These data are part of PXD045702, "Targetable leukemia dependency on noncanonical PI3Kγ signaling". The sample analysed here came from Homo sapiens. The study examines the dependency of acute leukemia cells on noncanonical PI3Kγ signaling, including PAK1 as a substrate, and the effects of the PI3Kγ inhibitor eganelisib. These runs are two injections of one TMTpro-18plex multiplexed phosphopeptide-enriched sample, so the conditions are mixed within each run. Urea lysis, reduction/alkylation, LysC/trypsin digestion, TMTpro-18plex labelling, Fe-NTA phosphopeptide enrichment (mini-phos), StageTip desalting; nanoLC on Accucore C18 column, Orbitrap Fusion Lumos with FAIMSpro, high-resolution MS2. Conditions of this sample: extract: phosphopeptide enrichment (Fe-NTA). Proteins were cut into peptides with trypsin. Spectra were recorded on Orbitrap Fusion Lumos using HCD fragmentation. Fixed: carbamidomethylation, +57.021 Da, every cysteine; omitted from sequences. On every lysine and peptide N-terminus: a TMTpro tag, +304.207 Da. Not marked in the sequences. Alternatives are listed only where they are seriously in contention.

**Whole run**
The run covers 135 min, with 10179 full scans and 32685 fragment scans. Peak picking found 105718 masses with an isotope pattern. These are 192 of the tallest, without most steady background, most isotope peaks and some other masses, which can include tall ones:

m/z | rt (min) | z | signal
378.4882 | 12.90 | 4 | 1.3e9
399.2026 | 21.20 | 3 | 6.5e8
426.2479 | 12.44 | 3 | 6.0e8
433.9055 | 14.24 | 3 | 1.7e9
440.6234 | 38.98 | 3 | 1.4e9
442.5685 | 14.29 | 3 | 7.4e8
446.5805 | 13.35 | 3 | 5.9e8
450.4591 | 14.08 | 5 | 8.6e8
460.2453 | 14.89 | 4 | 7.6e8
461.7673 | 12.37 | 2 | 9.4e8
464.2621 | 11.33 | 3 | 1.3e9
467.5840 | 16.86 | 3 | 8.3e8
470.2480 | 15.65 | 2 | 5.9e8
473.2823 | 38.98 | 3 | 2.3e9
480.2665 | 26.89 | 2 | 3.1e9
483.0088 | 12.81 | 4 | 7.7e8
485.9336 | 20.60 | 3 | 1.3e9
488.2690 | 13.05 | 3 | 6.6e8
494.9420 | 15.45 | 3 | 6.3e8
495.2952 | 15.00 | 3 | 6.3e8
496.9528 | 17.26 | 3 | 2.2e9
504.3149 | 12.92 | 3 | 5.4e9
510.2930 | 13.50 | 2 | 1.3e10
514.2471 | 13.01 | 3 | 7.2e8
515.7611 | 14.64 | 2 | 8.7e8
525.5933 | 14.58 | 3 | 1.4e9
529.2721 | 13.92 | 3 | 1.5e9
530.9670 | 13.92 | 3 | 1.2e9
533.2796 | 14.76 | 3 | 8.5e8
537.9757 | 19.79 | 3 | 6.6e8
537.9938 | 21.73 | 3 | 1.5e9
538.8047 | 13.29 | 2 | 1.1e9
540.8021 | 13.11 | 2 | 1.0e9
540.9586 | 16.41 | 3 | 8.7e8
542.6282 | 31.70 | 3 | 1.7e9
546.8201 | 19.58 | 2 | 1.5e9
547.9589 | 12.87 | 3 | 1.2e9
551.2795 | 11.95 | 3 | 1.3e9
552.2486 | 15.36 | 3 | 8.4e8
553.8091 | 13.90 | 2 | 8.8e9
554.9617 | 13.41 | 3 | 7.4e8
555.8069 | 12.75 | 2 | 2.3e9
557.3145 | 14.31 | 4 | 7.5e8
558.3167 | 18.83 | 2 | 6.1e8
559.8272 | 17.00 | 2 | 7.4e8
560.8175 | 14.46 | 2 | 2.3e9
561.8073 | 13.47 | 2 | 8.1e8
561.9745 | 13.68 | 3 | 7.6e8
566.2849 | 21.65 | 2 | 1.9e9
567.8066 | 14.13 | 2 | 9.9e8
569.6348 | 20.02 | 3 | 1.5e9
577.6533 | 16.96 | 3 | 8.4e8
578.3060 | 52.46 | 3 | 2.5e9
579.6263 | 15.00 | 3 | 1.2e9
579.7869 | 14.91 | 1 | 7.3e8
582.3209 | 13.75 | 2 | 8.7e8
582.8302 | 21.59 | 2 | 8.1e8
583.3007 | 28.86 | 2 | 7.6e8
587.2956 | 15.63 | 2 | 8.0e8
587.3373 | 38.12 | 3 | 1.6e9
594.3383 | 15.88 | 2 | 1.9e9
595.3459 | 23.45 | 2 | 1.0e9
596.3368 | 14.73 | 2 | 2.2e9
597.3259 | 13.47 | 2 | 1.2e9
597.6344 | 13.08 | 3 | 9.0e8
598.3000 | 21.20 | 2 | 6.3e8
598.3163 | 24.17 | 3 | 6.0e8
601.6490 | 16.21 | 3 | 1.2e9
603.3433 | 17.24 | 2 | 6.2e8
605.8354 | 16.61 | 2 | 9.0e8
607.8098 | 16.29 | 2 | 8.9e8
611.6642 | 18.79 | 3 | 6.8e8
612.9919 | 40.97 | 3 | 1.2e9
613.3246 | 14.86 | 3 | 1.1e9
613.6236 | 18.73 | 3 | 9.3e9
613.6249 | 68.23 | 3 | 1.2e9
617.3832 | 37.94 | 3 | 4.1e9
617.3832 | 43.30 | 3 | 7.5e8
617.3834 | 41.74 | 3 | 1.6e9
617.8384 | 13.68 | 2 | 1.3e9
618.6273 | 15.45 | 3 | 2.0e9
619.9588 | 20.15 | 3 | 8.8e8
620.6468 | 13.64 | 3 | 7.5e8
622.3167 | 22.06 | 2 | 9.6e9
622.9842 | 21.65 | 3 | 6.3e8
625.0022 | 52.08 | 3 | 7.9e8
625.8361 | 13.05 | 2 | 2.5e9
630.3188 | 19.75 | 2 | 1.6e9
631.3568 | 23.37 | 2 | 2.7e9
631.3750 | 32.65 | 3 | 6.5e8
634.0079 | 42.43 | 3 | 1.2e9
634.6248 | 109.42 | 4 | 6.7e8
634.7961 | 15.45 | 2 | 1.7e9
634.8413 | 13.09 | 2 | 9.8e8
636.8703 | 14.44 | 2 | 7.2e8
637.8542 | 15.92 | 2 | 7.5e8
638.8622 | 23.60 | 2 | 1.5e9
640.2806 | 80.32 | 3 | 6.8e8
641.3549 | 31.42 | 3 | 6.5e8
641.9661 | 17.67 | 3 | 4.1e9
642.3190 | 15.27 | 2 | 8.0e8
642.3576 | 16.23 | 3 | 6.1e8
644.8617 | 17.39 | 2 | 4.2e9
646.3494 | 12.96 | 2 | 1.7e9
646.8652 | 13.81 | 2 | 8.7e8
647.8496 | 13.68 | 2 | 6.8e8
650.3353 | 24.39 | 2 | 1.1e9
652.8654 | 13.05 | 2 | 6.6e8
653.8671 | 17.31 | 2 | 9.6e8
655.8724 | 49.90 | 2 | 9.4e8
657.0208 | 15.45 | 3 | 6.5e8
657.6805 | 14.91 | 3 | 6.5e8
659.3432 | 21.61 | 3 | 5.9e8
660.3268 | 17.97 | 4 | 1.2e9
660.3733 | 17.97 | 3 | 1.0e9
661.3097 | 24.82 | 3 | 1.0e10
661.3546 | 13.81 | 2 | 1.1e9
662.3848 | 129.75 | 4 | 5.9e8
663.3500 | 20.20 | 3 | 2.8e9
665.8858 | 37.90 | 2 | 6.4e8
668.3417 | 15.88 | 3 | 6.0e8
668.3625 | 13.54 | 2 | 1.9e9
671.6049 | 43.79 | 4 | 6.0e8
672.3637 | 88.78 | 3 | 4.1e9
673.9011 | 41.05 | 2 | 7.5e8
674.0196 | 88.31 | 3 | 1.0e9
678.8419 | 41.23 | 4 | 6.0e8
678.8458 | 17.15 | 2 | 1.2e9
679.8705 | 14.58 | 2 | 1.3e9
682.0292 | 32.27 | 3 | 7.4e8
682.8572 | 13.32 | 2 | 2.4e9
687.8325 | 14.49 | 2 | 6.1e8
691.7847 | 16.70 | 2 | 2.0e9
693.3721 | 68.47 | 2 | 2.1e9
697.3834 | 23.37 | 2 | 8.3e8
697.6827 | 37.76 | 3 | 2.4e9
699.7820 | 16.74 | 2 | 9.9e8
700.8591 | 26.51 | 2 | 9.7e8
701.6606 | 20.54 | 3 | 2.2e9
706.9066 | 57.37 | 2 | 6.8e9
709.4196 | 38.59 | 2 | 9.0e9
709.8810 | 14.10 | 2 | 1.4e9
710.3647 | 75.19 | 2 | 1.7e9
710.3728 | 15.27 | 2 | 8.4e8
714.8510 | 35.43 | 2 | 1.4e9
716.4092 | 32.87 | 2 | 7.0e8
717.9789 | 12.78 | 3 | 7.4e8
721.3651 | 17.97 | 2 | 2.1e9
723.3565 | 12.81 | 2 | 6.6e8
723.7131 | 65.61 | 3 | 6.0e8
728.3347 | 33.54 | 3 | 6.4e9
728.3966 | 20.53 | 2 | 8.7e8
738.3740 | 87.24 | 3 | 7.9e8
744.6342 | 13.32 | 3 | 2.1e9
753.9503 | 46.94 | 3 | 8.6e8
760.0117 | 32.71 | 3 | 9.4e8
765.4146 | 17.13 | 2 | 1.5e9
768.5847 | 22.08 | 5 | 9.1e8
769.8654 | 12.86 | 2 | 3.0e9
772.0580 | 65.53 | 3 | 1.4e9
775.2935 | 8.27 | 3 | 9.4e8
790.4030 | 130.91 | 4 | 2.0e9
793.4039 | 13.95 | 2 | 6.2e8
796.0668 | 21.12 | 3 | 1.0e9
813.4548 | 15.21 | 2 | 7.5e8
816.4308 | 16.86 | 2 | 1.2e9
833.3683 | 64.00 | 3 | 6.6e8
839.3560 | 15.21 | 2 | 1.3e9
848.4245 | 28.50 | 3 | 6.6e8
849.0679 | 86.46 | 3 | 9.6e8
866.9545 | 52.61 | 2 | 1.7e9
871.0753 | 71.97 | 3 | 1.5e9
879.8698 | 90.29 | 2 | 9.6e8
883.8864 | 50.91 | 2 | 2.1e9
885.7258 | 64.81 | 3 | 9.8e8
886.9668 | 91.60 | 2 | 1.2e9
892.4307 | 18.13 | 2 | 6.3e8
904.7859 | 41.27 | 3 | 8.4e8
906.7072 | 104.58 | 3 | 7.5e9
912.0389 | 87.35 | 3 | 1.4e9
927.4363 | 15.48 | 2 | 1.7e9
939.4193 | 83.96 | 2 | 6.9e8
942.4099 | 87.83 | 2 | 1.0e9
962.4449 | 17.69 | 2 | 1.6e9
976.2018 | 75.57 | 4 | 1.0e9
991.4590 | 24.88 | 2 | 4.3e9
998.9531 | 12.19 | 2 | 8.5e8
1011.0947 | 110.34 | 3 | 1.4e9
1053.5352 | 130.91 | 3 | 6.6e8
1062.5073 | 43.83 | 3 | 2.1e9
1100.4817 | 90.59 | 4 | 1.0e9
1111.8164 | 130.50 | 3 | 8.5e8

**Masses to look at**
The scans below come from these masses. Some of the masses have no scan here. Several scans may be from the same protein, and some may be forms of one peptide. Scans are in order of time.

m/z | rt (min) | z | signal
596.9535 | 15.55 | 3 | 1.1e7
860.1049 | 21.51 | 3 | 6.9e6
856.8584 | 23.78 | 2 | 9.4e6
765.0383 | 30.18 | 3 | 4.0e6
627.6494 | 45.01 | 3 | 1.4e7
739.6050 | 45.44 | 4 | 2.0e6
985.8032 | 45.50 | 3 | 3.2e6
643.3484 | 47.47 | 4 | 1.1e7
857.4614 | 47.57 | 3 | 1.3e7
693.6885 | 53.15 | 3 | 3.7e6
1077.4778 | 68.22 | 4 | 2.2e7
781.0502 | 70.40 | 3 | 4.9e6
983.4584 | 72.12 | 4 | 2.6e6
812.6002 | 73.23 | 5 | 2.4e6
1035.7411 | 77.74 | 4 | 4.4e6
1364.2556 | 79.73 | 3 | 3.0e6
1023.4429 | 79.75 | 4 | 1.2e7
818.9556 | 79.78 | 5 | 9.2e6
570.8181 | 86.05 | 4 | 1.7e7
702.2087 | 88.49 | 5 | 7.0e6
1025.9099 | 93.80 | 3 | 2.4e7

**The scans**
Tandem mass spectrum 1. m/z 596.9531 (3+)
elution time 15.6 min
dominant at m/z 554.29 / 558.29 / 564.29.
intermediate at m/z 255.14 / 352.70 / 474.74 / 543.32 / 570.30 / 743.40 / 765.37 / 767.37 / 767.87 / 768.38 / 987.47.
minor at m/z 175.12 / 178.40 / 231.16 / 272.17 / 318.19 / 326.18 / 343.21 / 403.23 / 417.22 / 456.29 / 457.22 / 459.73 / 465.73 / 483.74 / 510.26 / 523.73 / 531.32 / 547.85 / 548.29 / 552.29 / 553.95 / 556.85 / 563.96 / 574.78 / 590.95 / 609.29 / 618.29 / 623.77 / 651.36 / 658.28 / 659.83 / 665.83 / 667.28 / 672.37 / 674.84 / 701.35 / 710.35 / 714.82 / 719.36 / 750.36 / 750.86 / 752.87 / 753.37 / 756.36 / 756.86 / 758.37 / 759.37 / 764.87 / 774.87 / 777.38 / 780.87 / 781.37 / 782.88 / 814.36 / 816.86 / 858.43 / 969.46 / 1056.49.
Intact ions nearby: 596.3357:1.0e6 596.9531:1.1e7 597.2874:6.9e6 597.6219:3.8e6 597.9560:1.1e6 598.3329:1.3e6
Leading candidate: RSSS[+79.9663]EDAESLAPR
How sure: probable, 95%
Close rivals: none close
Assigned peaks:
175.12,y1
231.16,b1^2+
255.14,y2-17
272.17,y2
318.19,b3^2+
326.18,y3-17
343.21,y3
352.70,b4-98^2+
417.22,b5-98^2+
456.29,y4
474.74,b6-98^2+
510.26,b7-98^2+
523.73,b6^2+
531.32,b2-17
543.32,y5
564.29,parent-98^3+
574.78,b8-98^2+
590.95,parent-18^3+
618.29,b9-98^2+
623.77,b8^2+
658.28,b9-18^2+
667.28,b9^2+
672.37,y6
674.84,b10-98^2+
710.35,b11-98^2+
714.82,b10-18^2+
743.40,y7
858.43,y8
969.46,y9-18
987.47,y9
1056.49,y10-98

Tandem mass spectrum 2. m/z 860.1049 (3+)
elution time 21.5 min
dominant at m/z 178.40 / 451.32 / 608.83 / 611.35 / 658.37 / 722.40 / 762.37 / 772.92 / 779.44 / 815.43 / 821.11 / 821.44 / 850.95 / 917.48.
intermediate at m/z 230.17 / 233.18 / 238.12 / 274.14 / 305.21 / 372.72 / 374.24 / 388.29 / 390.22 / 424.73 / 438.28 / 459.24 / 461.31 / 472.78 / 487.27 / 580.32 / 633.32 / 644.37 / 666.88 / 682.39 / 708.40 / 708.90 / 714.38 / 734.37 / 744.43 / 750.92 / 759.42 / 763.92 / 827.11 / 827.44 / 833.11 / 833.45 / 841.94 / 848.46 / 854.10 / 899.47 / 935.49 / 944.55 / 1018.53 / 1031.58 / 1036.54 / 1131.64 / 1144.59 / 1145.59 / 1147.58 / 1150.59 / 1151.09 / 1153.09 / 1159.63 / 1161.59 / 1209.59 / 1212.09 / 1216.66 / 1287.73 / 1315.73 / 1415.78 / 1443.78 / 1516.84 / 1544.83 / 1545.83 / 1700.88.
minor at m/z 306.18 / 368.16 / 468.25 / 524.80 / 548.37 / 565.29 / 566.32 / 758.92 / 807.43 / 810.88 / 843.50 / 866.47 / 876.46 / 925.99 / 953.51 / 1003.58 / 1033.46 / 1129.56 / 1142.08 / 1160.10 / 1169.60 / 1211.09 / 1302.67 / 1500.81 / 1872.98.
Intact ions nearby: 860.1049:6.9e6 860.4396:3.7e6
Leading candidate: RGPEVTSQGVQTSS[+79.9663]PACK with an M+1 precursor
How sure: favoured, 65%
Close rivals: RGPEVTSQGVQTS[+79.9663]SPACK with an M+1 precursor (outside chance, 35%)
Assigned peaks (first sequence):
305.21,tag ion
306.18,y2^2+
372.72,b4^2+
390.22,y4^2+
424.73,y5-98^2+
451.32,y1
461.31,b1
468.25,y6-98^2+
472.78,b6^2+
580.32,b8^2+
608.83,b9^2+
611.35,y2
658.37,b10^2+
682.39,y3
722.40,b11^2+
744.43,b4
763.92,b12-18^2+
772.92,b12^2+
779.44,y4
807.43,b13-18^2+
827.11,parent-98^3+
827.44,parent-98^3+ 13C
843.50,b5
848.46,y5-98
850.95,b14-98^2+
854.10,parent-17^3+
899.47,b15-98^2+
935.49,y6-98
944.55,b6
1003.58,a7
1031.58,b7
1033.46,y6
1036.54,y7-98
1131.64,a8
1159.63,b8
1216.66,b9
1287.73,a10
1315.73,b10
1415.78,a11
1443.78,b11
1516.84,a12
1544.83,b12
1545.83,b12 13C
1700.88,b14-98

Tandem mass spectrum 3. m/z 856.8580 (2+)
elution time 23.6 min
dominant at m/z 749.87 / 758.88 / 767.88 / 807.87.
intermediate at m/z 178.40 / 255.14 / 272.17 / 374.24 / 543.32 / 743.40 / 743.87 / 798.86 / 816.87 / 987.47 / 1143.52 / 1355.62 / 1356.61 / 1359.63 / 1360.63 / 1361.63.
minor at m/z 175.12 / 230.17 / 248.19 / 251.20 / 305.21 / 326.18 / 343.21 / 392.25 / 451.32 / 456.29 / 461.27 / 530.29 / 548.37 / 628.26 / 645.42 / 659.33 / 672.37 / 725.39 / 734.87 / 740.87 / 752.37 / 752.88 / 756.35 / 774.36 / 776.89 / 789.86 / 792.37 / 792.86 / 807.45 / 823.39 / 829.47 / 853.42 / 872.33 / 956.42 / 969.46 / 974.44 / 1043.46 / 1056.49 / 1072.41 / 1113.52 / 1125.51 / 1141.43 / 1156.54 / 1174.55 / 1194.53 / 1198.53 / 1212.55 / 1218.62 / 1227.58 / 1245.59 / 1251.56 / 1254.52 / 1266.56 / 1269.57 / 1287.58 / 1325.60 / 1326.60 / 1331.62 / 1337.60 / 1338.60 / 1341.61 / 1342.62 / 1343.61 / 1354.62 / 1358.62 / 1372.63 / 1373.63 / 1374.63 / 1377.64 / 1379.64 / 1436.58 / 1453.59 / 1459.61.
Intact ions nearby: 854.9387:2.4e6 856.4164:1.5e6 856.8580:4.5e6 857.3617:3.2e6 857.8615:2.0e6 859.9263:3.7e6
Compared with scan 1, this peptide measures about 76.14 Da lighter. Shared peaks include scan 1's y1, y2, y3, y4, y5, y6, y7 and y9.
Leading candidate: S[+79.9663]SS[+79.9663]EDAESLAPR
How sure: probable, 85%
Close rivals: SS[+79.9663]S[+79.9663]EDAESLAPR (outside chance, 10%)
Assigned peaks (first sequence):
175.12,y1
255.14,y2-17
272.17,y2
305.21,tag ion
326.18,y3-17
343.21,y3
456.29,y4
461.27,b2-98
543.32,y5
628.26,b3-98
672.37,y6
725.39,y7-18
743.40,y7
807.87,parent-98^2+
872.33,b5-98
969.46,y9-18
987.47,y9
1056.49,y10-98
1072.41,b7-98
1143.52,y11-98

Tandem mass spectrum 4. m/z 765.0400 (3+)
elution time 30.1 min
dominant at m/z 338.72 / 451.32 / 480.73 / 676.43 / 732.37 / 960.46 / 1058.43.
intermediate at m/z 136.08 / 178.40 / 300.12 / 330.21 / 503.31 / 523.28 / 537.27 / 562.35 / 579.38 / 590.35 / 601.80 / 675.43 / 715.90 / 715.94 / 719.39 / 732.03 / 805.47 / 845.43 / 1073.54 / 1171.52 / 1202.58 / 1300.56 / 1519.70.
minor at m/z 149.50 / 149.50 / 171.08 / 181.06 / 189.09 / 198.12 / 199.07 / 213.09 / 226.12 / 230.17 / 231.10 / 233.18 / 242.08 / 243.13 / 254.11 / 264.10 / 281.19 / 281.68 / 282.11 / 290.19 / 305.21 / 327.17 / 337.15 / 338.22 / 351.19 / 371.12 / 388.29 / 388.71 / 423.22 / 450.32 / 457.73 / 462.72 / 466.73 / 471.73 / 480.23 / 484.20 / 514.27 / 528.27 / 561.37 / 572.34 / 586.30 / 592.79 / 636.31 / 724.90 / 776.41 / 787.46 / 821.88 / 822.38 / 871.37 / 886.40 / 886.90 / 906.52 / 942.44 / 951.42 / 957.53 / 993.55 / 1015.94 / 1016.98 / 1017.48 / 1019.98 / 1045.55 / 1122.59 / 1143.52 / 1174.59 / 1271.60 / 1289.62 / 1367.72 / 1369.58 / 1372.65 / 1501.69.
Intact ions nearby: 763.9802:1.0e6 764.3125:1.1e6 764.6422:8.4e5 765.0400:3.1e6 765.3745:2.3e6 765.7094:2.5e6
Leading candidate: PTSEGS[+79.9663]DIESTEPQK
How sure: secure, 99%
Close rivals: none close
Assigned peaks:
171.08,int(TS-18)
189.09,int(TS)
198.12,int(PQ-28)
213.09,int(TE-18)
226.12,int(PQ)
231.10,int(TE)
243.13,int(IE)
281.68,y2-17^2+
290.19,y2^2+
305.21,tag ion
330.21,y3-17^2+
338.72,y3^2+
451.32,y1
503.31,b2
561.37,y2-18
562.35,a3
572.34,b3-18
579.38,y2
590.35,b3
676.43,y3
719.39,b4
776.41,b5
787.46,y4-18
805.47,y4
845.43,b6-98
886.90,y13-18^2+
906.52,y5
960.46,b7-98
993.55,y6
1058.43,b7
1073.54,b8-98
1122.59,y7
1143.52,a8
1171.52,b8
1202.58,b9-98
1289.62,b10-98
1300.56,b9
1369.58,b10-18
1519.70,b12-98

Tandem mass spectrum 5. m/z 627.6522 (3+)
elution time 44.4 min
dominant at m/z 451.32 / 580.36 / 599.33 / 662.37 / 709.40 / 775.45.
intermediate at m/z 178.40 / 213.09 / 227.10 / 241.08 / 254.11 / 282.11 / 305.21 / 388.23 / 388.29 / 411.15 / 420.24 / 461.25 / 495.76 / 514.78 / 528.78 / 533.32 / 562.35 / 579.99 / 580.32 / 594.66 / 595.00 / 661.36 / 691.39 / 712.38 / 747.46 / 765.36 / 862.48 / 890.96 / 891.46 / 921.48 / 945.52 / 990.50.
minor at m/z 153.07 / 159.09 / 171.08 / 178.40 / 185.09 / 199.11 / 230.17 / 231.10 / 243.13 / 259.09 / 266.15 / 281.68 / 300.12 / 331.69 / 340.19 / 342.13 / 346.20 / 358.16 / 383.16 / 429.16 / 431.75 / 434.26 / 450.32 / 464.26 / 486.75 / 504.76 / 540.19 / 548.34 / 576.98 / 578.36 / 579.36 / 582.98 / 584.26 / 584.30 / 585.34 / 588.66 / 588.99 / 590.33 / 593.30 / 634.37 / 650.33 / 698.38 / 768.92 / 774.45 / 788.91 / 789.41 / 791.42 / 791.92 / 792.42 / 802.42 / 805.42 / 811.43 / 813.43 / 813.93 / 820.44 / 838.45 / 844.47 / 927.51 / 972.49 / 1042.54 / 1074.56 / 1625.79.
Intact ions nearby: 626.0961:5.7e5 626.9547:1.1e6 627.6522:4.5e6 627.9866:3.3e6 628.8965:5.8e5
Leading candidate: DIEIST[+79.9663]EEEK
How sure: secure, 99%
Close rivals: none close
Assigned peaks:
231.10,int(EE-28)
241.08,int(EE-18)
243.13,int(IE)
259.09,int(EE)
281.68,y2-18^2+
305.21,tag ion
346.20,y3-18^2+
420.24,b1
451.32,y1
461.25,y5-98^2+
504.76,y6-98^2+
533.32,b2
562.35,y2-18
580.36,y2
634.37,a3
662.37,b3
691.39,y3-18
709.40,y3
747.46,a4
775.45,b4
820.44,y4-18
838.45,y4
844.47,b5-18
862.48,b5
921.48,y5-98
945.52,b6-98
1074.56,b7-98

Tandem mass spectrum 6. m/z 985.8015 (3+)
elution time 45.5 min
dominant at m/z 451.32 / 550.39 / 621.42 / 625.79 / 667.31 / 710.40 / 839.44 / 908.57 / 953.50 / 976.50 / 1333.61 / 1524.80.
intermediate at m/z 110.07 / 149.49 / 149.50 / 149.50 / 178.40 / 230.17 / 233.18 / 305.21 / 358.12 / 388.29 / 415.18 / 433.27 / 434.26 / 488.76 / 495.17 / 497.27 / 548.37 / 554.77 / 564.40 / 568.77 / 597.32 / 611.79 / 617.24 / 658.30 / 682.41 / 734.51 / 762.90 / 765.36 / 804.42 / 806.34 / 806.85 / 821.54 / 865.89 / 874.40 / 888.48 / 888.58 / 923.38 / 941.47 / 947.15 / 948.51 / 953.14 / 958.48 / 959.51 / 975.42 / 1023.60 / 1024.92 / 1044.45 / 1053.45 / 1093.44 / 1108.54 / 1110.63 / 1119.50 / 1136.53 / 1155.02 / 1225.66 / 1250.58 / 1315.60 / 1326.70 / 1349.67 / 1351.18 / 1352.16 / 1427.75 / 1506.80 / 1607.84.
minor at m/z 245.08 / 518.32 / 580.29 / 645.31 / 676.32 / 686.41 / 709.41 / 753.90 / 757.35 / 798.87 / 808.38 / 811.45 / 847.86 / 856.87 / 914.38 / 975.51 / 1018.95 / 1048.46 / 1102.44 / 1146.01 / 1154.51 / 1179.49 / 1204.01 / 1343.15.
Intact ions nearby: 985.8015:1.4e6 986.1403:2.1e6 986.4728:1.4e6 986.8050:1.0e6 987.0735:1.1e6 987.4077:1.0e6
Leading candidate: EYIEHCNT[+79.9663]PTTDSDSSIAVK
How sure: secure, 99%
Close rivals: none close
Assigned peaks:
110.07,imm(H)
305.21,tag ion
415.18,int(PTTD)
434.26,b1
451.32,y1
488.76,b5^2+
550.39,y2
568.77,b6^2+
597.32,b2
617.24,int(PTTDSD)
621.42,y3
625.79,b7^2+
667.31,b8-98^2+
682.41,a3
710.40,b3
734.51,y4
753.90,y12-18^2+
762.90,y12^2+
804.42,y13-98^2+
806.34,b10-18^2+
806.85,b10-18^2+ 13C
811.45,a4
821.54,y5
839.44,b4
856.87,b11-18^2+
874.40,b12-98^2+
908.57,y6
914.38,b12-18^2+
923.38,b12^2+
948.51,a5
953.14,parent-98^3+
975.42,b14-98^2+
976.50,b5
1018.95,b15-98^2+
1023.60,y7
1102.44,b16-18^2+
1108.54,a6
1110.63,y8
1136.53,b6
1154.51,b18-98^2+
1155.02,b18-98^2+ 13C
1225.66,y9
1250.58,b7
1326.70,y10
1333.61,b8-98
1427.75,y11
1506.80,y12-18
1524.80,y12
1607.84,y13-98

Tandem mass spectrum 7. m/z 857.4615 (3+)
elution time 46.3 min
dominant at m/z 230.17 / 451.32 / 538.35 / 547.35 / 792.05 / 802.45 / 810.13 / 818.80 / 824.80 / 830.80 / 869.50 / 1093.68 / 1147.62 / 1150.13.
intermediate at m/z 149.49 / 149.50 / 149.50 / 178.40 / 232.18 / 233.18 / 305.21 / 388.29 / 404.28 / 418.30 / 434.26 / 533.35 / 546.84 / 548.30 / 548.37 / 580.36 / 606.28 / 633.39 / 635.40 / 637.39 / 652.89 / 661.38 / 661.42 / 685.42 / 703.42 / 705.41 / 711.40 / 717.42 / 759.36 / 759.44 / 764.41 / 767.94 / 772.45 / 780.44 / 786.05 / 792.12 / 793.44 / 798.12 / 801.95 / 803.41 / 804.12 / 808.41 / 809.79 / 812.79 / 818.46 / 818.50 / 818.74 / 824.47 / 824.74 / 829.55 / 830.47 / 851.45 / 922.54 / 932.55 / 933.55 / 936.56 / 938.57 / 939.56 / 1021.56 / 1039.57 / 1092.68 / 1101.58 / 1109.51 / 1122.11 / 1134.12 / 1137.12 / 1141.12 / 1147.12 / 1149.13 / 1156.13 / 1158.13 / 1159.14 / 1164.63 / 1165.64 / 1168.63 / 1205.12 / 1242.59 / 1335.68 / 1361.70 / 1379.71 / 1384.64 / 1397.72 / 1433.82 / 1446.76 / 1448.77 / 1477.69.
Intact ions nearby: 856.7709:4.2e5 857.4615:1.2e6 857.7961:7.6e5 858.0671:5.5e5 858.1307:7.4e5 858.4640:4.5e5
Leading candidate: ENIKPNETS[+79.9663]PSFSK
How sure: secure, 98%
Close rivals: none close
Assigned peaks:
305.21,tag ion
434.26,b1
451.32,y1
538.35,y2
547.35,b4^2+
548.30,b2
633.39,a3
652.89,b6^2+
661.38,b3
685.42,y3
717.42,b7^2+
767.94,b8^2+
772.45,y4
802.45,b9-98^2+
824.80,parent-98^3+
869.50,y5
1039.57,y7-98
1093.68,b4
1379.71,y10-98
1433.82,b7
1477.69,y10

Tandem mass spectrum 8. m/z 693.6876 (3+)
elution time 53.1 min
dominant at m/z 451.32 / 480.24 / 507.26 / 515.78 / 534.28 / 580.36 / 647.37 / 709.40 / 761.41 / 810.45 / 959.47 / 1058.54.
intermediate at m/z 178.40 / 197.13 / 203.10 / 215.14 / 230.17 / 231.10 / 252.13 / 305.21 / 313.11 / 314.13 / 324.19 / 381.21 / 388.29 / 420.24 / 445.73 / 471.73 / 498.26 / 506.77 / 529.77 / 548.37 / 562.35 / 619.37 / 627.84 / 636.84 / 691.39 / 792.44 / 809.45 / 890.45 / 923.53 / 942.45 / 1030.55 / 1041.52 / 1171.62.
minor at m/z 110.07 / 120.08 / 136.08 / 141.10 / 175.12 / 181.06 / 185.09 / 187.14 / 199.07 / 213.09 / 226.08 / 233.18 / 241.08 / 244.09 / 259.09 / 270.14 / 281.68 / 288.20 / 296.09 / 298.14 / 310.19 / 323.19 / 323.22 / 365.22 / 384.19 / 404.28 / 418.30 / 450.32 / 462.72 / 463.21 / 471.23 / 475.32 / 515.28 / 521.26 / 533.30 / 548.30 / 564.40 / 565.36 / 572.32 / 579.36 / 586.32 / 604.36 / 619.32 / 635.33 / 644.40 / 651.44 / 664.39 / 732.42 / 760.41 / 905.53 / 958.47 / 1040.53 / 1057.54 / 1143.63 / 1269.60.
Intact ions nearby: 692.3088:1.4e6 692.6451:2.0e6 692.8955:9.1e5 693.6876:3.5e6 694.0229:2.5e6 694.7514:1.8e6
Leading candidate: DNLNES[+79.9663]VITEEK
How sure: secure, 99%
Close rivals: none close
Assigned peaks:
187.14,int(IT-28)
197.13,int(IT-18)
203.10,int(TE-28)
213.09,int(TE-18)
215.14,int(IT)
226.08,int(NE-18)
231.10,int(TE)
241.08,int(EE-18)
244.09,int(NE)
259.09,int(EE)
281.68,y2-18^2+
305.21,tag ion
420.24,b1
451.32,y1
534.28,b2
562.35,y2-18
580.36,y2
619.37,a3
647.37,b3
691.39,y3-18
709.40,y3
761.41,b4
792.44,y4-18
810.45,y4
890.45,b5
905.53,y5-18
923.53,y5
959.47,b6-98
1058.54,b7-98
1171.62,b8-98
1269.60,b8

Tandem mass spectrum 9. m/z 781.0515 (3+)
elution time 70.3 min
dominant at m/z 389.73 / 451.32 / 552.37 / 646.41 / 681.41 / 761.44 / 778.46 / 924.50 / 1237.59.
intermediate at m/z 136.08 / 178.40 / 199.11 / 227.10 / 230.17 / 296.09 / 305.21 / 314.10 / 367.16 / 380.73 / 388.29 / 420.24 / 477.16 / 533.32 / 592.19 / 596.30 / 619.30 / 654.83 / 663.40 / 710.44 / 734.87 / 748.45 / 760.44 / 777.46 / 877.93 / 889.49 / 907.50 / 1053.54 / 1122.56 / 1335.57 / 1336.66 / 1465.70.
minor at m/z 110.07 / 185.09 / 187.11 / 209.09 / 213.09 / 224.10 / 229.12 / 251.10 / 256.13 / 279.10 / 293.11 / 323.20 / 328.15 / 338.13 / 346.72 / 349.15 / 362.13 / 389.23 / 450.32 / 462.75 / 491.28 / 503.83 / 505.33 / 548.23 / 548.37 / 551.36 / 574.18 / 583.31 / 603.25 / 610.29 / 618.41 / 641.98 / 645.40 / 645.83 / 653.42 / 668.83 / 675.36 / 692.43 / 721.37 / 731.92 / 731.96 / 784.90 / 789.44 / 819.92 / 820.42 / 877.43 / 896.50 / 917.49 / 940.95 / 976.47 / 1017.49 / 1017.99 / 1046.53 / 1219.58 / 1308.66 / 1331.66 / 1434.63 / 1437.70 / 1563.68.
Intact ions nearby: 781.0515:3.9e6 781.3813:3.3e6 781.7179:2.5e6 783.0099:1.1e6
Leading candidate: DIIDYES[+79.9663]DVEPETK
How sure: secure, 99%
Close rivals: none close
Assigned peaks:
136.08,imm(Y)
199.11,int(EP-28)
209.09,int(EP-18)
227.10,int(EP)
229.12,int(ID)
251.10,int(DY-28)
279.10,int(DY)
293.11,int(YE)
305.21,tag ion
328.15,int(PET)
380.73,y4-18^2+
389.73,y4^2+
420.24,b1
451.32,y1
505.33,a2
533.32,b2
552.37,y2
618.41,a3
646.41,b3
663.40,y3-18
681.41,y3
761.44,b4
778.46,y4
889.49,y5-18
896.50,a5
907.50,y5
924.50,b5
1053.54,b6
1122.56,b7-98
1237.59,b8-98
1335.57,b8
1336.66,b9-98
1434.63,b9
1465.70,b10-98
1563.68,b10

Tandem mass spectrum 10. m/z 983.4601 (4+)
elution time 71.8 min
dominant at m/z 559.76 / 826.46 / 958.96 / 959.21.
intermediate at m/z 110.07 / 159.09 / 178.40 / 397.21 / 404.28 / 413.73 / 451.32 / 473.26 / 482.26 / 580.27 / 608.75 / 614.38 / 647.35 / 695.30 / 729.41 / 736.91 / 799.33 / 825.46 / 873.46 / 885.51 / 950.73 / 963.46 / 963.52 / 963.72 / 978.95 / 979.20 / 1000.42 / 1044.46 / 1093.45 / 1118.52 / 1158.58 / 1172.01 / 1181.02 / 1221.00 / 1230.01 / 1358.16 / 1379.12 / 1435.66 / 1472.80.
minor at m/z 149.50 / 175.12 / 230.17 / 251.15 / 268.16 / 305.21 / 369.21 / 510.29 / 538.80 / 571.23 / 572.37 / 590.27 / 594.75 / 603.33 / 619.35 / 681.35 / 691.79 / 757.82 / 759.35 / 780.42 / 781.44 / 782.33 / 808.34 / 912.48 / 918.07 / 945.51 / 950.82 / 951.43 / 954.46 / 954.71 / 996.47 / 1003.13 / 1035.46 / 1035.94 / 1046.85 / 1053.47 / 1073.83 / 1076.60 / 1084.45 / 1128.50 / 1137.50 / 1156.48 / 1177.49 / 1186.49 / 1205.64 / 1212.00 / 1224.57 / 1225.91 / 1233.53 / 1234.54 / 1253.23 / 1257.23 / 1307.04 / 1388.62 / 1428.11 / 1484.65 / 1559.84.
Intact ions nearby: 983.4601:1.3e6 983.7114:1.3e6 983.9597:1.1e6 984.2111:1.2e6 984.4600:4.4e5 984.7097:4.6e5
Leading candidate: CDDSPRT[+79.9663]PSNTPSAEADWSPGLELHPDYK
How sure: probable, 95%
Close rivals: none close
Assigned peaks:
110.07,imm(H)
159.09,imm(W)
251.15,int(LH)
268.16,int(PGL)
305.21,tag ion
397.21,int(PGLE)
413.73,y4^2+
451.32,y1
473.26,y5-18^2+
482.26,y5^2+
510.29,int(PGLEL)
538.80,y6^2+
559.76,b7-98^2+
571.23,int(PSAEAD)
580.27,b2
603.33,y7^2+
608.75,b7^2+
614.38,y2
647.35,int(PGLELH)
691.79,b9-18^2+
695.30,b3
729.41,y3
736.91,y10^2+
757.82,b10^2+
759.35,b11-98^2+
780.42,y11^2+
782.33,b4
799.33,b11-18^2+
808.34,b11^2+
826.46,y4
873.46,y12^2+
945.51,y5-18
951.43,b15-98^2+
958.96,parent-98^4+
959.21,parent-98^4+ 13C
963.52,y5
978.95,parent-18^4+
979.20,parent-17^4+
1000.42,b15^2+
1035.94,b16^2+
1044.46,b17-98^2+
1076.60,y6
1084.45,b17-18^2+
1093.45,b17^2+
1118.52,b7-98
1137.50,b18-98^2+
1158.58,y18^2+
1177.49,b18-18^2+
1181.02,b19-98^2+
1186.49,b18^2+
1205.64,y7
1221.00,b19-18^2+
1230.01,b19^2+
1307.04,b21^2+
1358.16,y22^2+
1379.12,b23-98^2+
1428.11,b23^2+
1435.66,b24-98^2+
1472.80,y10
1484.65,b24^2+
1559.84,y11

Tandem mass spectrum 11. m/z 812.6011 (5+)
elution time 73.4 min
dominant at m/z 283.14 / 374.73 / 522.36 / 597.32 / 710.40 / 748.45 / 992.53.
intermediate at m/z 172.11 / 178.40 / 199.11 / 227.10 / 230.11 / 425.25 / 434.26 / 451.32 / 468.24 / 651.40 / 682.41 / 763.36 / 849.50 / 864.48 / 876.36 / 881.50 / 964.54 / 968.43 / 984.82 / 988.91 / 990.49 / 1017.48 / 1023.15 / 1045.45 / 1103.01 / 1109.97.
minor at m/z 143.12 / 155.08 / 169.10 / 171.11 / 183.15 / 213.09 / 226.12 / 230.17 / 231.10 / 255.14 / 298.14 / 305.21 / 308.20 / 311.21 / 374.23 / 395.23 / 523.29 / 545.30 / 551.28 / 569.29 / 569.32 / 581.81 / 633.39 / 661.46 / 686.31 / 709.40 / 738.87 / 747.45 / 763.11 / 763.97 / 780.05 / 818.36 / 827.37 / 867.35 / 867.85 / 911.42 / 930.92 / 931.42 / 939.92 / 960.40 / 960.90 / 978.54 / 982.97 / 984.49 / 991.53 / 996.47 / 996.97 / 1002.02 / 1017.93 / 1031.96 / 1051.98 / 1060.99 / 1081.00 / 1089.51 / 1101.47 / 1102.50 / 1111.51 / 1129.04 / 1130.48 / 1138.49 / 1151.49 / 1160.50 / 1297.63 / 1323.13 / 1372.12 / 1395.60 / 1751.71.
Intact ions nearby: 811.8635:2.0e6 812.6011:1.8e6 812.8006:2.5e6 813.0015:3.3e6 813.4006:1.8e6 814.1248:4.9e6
Leading candidate: EYIPGQPPLSQSSDSSPTRN[+0.9840]S[+79.9663]EPAGLETPEAK
How sure: favoured, 65%
Close rivals: EYIPGQPPLSQ[+0.9840]SSDSSPTRNS[+79.9663]EPAGLETPEAK (outside chance, 15%)
Assigned peaks (first sequence):
143.12,int(GL-28)
155.08,int(PG)
169.10,int(PA)
171.11,int(GL)
199.11,int(PT)
213.09,int(ET-18)
226.12,int(QP)
227.10,int(EP)
231.10,int(ET)
283.14,int(PGQ)
298.14,int(EPA)
305.21,tag ion
308.20,int(PPL)
374.73,y4^2+
395.23,int(PPLS)
425.25,y5^2+
434.26,b1
451.32,y1
468.24,int(PAGLE)
522.36,y2
523.29,int(PPLSQ)
569.29,int(PAGLET)
569.32,a2
597.32,b2
633.39,y3-18
651.40,y3
682.41,a3
710.40,b3
748.45,y4
849.50,y5
864.48,b5
964.54,a6
978.54,y6
992.53,b6
1023.15,y26^3+
1323.13,b22-98^2+
1372.12,b22^2+

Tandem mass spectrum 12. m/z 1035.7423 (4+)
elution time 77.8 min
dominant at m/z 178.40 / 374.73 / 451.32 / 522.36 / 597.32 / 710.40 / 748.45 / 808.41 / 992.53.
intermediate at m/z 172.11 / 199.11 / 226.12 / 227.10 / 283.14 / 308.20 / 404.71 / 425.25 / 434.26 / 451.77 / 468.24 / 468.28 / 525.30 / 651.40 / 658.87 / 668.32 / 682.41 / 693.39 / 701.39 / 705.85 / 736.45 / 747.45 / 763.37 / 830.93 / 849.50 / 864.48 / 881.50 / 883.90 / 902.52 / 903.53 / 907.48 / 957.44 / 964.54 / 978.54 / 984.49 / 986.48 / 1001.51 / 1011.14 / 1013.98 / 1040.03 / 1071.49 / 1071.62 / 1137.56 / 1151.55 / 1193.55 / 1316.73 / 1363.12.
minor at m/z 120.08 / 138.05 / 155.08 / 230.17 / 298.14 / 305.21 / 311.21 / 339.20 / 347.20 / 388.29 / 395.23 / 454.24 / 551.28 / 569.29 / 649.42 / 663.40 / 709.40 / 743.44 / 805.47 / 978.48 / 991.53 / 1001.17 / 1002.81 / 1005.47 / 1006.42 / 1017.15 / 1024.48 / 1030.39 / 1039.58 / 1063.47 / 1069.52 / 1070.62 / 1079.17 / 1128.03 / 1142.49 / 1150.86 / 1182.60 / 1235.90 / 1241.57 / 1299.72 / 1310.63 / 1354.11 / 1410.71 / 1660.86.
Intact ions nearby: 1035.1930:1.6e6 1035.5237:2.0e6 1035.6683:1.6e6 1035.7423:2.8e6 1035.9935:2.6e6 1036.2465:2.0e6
Leading candidate: EYIPGQPPLS[+79.9663]QSSDS[+79.9663]SPTRN[+0.9840]SEPAGLETPEAK with an M+1 precursor
How sure: uncertain, 60%
Close rivals: none close
Assigned peaks:
155.08,int(PG)
199.11,int(PT)
226.12,int(QP)
227.10,int(EP)
283.14,int(PGQ)
298.14,int(EPA)
305.21,tag ion
308.20,int(PPL)
339.20,int(PAGL)
374.73,y4^2+
425.25,y5^2+
434.26,b1
451.32,y1
468.24,int(PAGLE)
522.36,y2
569.29,int(PAGLET)
597.32,b2
651.40,y3
658.87,y10^2+
682.41,a3
710.40,b3
748.45,y4
849.50,y5
864.48,b5
964.54,a6
978.54,y6
992.53,b6
1235.90,y31^3+
1299.72,b9
1316.73,y10
1363.12,b22-98^2+

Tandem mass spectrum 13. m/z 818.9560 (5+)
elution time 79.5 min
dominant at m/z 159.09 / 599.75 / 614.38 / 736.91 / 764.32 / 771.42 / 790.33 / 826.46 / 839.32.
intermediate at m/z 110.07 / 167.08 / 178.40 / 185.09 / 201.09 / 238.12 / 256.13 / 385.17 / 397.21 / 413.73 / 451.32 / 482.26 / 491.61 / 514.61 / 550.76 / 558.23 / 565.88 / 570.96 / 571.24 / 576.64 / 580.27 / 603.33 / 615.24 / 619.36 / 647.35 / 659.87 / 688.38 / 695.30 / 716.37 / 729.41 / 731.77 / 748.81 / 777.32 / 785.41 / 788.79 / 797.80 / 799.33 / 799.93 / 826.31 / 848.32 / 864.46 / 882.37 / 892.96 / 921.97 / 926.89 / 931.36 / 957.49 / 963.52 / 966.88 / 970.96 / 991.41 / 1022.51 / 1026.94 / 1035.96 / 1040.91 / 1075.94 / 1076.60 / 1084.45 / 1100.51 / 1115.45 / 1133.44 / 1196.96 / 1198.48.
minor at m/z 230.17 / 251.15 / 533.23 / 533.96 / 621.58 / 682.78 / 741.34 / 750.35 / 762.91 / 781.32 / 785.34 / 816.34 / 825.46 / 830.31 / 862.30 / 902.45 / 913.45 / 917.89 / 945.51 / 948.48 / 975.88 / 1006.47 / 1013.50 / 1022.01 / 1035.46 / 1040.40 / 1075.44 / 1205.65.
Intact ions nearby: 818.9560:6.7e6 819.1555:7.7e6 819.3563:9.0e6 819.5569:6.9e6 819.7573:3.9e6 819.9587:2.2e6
Against scan 10, the neutral mass is about 159.93 Da heavier. Shared peaks include scan 10's y4, y4^2+, y5, y5^2+, y6, y7, y7^2+ and y10^2+.
Leading candidate: CDDS[+79.9663]PRT[+79.9663]PSNTPSAEADWS[+79.9663]PGLELHPDYK
How sure: secure, 98%
Close rivals: none close
Assigned peaks:
110.07,imm(H)
159.09,imm(W)
167.08,int(PS-18)
185.09,int(PS)
201.09,int(AE)
238.12,int(PSA-18)
251.15,int(LH)
256.13,int(PSA)
385.17,int(PSAE)
397.21,int(PGLE)
413.73,y4^2+
451.32,y1
482.26,y5^2+
491.61,y10^3+
558.23,b6^2+
571.24,int(PSAEAD)
580.27,b2
599.75,b7-98^2+
603.33,y7^2+
614.38,y2
647.35,int(PGLELH)
659.87,y8^2+
688.38,y9^2+
695.30,b3
729.41,y3
731.77,b9-18^2+
736.91,y10^2+
748.81,b10-98^2+
764.32,b4-98
771.42,y11-98^2+
788.79,b10-18^2+
797.80,b10^2+
799.33,b11-98^2+
826.46,y4
839.32,b11-18^2+
848.32,b11^2+
862.30,b4
864.46,y12-98^2+
913.45,y12^2+
921.97,y13-98^2+
926.89,b14-98^2+
931.36,b13-18^2+
945.51,y5-18
957.49,y14-98^2+
963.52,y5
966.88,b14-18^2+
970.96,y13^2+
975.88,b14^2+
991.41,b15-98^2+
1006.47,y14^2+
1022.01,y15-98^2+
1022.51,y15-98^2+ 13C
1026.94,b16-98^2+
1040.40,b15^2+
1040.91,b15^2+ 13C
1076.60,y6
1084.45,b17-98^2+
1115.45,b6
1133.44,b17^2+
1198.48,b7-98
1205.65,y7

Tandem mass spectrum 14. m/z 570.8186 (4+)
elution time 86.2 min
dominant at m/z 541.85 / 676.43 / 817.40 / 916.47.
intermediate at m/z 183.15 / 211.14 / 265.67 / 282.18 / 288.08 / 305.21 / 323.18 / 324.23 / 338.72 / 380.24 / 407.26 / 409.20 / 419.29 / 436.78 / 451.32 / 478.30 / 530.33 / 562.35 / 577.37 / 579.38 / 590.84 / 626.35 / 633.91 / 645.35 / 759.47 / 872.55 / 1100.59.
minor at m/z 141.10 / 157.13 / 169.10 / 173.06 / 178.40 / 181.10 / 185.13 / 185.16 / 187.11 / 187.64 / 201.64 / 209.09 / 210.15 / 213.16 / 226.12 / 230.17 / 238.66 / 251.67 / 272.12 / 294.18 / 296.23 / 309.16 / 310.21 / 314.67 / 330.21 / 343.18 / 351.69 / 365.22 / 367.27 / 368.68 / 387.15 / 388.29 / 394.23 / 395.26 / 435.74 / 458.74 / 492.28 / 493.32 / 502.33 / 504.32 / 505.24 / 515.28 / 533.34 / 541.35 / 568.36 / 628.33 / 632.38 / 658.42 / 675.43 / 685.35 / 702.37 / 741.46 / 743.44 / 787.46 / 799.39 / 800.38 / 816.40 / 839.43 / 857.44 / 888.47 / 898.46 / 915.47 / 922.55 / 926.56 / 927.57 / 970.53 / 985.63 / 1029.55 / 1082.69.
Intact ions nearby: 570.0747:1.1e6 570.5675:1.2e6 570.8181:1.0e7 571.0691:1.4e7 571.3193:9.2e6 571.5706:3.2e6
Leading candidate: PQDGDVIAPLIT[+79.9663]PQK
How sure: secure, 99%
Close rivals: none close
Assigned peaks:
141.10,int(AP-28)
157.13,int(IA-28)
169.10,int(AP)
173.06,int(DG)
183.15,int(PL-28)
185.13,int(IA)
185.16,int(VI-28)
211.14,int(PL)
213.16,int(VI)
226.12,int(PQ)
272.12,int(GDV)
282.18,int(IAP)
288.08,int(DGD)
305.21,tag ion
324.23,int(PLI)
330.21,y3-17^2+
338.72,y3^2+
380.24,y4-98^2+
387.15,int(DGDV)
395.26,int(IAPL)
436.78,y5-98^2+
451.32,y1
493.32,y6-98^2+
502.33,a2
505.24,int(PLIT[+79.9663])
530.33,b2
541.85,y7-98^2+
562.35,y2-17
577.37,y8-98^2+
579.38,y2
590.84,y7^2+
626.35,y8^2+
628.33,b3-17
633.91,y9-98^2+
645.35,b3
658.42,y3-18
676.43,y3
685.35,b4-17
702.37,b4
759.47,y4-98
799.39,b5-18
800.38,b5-17
817.40,b5
839.43,y4-18
857.44,y4
872.55,y5-98
888.47,a6
898.46,b6-18
916.47,b6
970.53,y5
985.63,y6-98
1029.55,b7
1082.69,y7-98
1100.59,b8

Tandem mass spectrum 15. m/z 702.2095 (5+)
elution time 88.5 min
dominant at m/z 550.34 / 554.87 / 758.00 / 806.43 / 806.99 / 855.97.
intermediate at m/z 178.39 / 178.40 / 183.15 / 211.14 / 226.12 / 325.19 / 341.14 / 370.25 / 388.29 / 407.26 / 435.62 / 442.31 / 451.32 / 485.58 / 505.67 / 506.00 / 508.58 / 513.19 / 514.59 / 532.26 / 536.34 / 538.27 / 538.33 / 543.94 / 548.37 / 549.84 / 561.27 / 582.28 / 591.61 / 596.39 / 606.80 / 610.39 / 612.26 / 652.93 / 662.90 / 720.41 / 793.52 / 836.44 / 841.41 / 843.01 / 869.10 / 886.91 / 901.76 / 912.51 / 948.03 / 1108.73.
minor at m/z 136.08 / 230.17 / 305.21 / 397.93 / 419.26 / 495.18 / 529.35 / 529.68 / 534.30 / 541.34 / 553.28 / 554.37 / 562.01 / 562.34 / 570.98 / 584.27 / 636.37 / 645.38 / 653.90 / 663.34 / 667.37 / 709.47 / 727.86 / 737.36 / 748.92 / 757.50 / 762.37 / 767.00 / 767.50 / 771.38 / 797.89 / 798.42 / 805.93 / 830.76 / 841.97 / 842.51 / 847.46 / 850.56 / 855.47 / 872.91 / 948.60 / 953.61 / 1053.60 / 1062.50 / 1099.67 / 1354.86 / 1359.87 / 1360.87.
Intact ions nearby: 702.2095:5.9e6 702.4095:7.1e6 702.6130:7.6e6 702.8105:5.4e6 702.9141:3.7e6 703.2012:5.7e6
Leading candidate: NFTKPQDGDVIAPLIT[+79.9663]PQKK
How sure: secure, 99%
Close rivals: none close
Assigned peaks:
183.15,int(PL-28)
211.14,int(PL)
226.12,int(PQ)
305.21,tag ion
341.14,int(PQD)
370.25,y4^3+
419.26,b1
442.31,y2^2+
451.32,y1
513.19,int(PQDGD)
538.33,y8^3+
541.34,b4-18^2+
550.34,b4^2+
554.87,y4^2+
562.01,y9^3+
562.34,y9^3+ 13C
596.39,y5-98^2+
612.26,int(PQDGDV)
636.37,y5-18^2+
645.38,y5^2+
652.93,y6-98^2+
662.90,b6^2+
667.37,b3
709.47,y7-98^2+
720.41,b7^2+
748.92,b8^2+
758.00,y8-98^2+
793.52,y9-98^2+
806.43,b9^2+
806.99,y8^2+
842.51,y9^2+
843.01,y9^2+ 13C
847.46,b10-17^2+
855.97,b10^2+
912.51,b11^2+
948.03,b12^2+
1099.67,b4
1108.73,y4

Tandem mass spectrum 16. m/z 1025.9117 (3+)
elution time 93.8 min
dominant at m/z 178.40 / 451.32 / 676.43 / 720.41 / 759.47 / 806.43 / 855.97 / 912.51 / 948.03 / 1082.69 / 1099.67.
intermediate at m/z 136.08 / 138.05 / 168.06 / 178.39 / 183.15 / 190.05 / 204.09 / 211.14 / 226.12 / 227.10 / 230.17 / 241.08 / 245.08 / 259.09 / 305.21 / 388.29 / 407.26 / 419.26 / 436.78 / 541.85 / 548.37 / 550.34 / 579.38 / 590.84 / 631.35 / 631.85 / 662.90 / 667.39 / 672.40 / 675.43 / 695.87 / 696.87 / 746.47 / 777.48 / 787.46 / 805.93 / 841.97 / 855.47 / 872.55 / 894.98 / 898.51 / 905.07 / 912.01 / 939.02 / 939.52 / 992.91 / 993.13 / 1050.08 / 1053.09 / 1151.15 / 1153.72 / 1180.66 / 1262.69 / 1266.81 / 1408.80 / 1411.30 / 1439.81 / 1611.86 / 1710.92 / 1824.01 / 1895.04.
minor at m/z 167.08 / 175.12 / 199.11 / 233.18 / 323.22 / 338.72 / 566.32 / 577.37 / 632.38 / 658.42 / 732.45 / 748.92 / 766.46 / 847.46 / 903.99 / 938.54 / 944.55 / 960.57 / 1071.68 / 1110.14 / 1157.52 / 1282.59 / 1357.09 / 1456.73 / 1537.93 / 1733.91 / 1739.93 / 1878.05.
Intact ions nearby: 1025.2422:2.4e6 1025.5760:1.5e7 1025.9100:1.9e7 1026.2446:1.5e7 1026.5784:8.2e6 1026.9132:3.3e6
Leading candidate: NFTKPQDGDVIAPLIT[+79.9663]PQK with an M+1 precursor
How sure: secure, 99%
Close rivals: none close
Assigned peaks:
183.15,int(PL-28)
211.14,int(PL)
226.12,int(PQ)
305.21,tag ion
338.72,y3^2+
419.26,b1
436.78,y5-98^2+
451.32,y1
541.85,y7-98^2+
550.34,b4^2+
566.32,b2
577.37,y8-98^2+
579.38,y2
590.84,y7^2+
658.42,y3-18
662.90,b6^2+
676.43,y3
720.41,b7^2+
748.92,b8^2+
759.47,y4-98
806.43,b9^2+
847.46,b10-17^2+
855.97,b10^2+
872.55,y5-98
903.99,b11-17^2+
912.51,b11^2+
939.02,b12-18^2+
939.52,b12-17^2+
948.03,b12^2+
992.91,parent-98^3+
1053.09,b14^2+
1071.68,a4
1082.69,y7-98
1099.67,b4
1151.15,b16-98^2+
1153.72,y8-98
1180.66,y7
1266.81,y9-98
1439.81,b7
1537.93,y12-98
1611.86,b9
1710.92,b10
1733.91,y13-17
1824.01,b11
1895.04,b12

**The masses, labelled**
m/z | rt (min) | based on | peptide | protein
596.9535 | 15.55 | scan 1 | RSSS[+79.9663]EDAESLAPR | LARP7
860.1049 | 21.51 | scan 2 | RGPEVTSQGVQTSS[+79.9663]PACK with an M+1 precursor (site uncertain) | ATXN2
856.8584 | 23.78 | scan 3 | S[+79.9663]SS[+79.9663]EDAESLAPR (site uncertain) | LARP7
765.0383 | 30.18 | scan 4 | PTSEGS[+79.9663]DIESTEPQK | LARP7
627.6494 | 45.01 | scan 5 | DIEIST[+79.9663]EEEK | LARP7
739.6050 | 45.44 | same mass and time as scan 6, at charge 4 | EYIEHCNT[+79.9663]PTTDSDSSIAVK | DNAAF2
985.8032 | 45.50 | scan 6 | EYIEHCNT[+79.9663]PTTDSDSSIAVK | DNAAF2
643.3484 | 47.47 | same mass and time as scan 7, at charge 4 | ENIKPNETS[+79.9663]PSFSK | ATXN2
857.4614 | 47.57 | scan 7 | ENIKPNETS[+79.9663]PSFSK | ATXN2
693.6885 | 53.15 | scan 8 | DNLNES[+79.9663]VITEEK | DNAAF2
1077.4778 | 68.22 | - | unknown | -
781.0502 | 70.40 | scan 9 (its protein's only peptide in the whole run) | DIIDYES[+79.9663]DVEPETK | ZRANB3 (rests on one peptide)
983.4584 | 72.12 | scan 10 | CDDSPRT[+79.9663]PSNTPSAEADWSPGLELHPDYK | SAMHD1
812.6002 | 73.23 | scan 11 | EYIPGQPPLSQSSDSSPTRN[+0.9840]S[+79.9663]EPAGLETPEAK (uncertain) | EPRS1, if the peptide is right
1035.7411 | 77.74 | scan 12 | EYIPGQPPLS[+79.9663]QSSDS[+79.9663]SPTRN[+0.9840]SEPAGLETPEAK with an M+1 precursor (uncertain) | EPRS1, if the peptide is right
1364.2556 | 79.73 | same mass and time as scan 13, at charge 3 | CDDS[+79.9663]PRT[+79.9663]PSNTPSAEADWS[+79.9663]PGLELHPDYK | SAMHD1
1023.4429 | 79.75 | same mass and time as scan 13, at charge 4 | CDDS[+79.9663]PRT[+79.9663]PSNTPSAEADWS[+79.9663]PGLELHPDYK | SAMHD1
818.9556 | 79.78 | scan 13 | CDDS[+79.9663]PRT[+79.9663]PSNTPSAEADWS[+79.9663]PGLELHPDYK | SAMHD1
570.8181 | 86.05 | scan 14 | PQDGDVIAPLIT[+79.9663]PQK | SAMHD1
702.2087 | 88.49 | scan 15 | NFTKPQDGDVIAPLIT[+79.9663]PQKK | SAMHD1
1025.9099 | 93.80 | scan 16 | NFTKPQDGDVIAPLIT[+79.9663]PQK with an M+1 precursor | SAMHD1

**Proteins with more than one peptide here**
- Scans 1, 3, 4 and 5: 4 peptides of La-related protein 7 (LARP7, Q4G0J3). These scans cover residues 256-270, 297-309 and 333-342 of its 582 residues.
- Scans 2 and 7: 2 peptides of Ataxin-2 (ATXN2, Q99700). These scans cover residues 764-777 and 876-893 of its 1313 residues.
- Scans 6 and 8: 2 peptides of Protein kintoun (DNAAF2, Q9NVR5). These scans cover residues 696-715 and 768-779 of its 837 residues.
- Scans 10, 13, 14, 15 and 16: 4 peptides of Deoxynucleoside triphosphate triphosphohydrolase SAMHD1 (SAMHD1, Q9Y3Z3). These scans cover residues 15-43 and 577-596 of its 626 residues.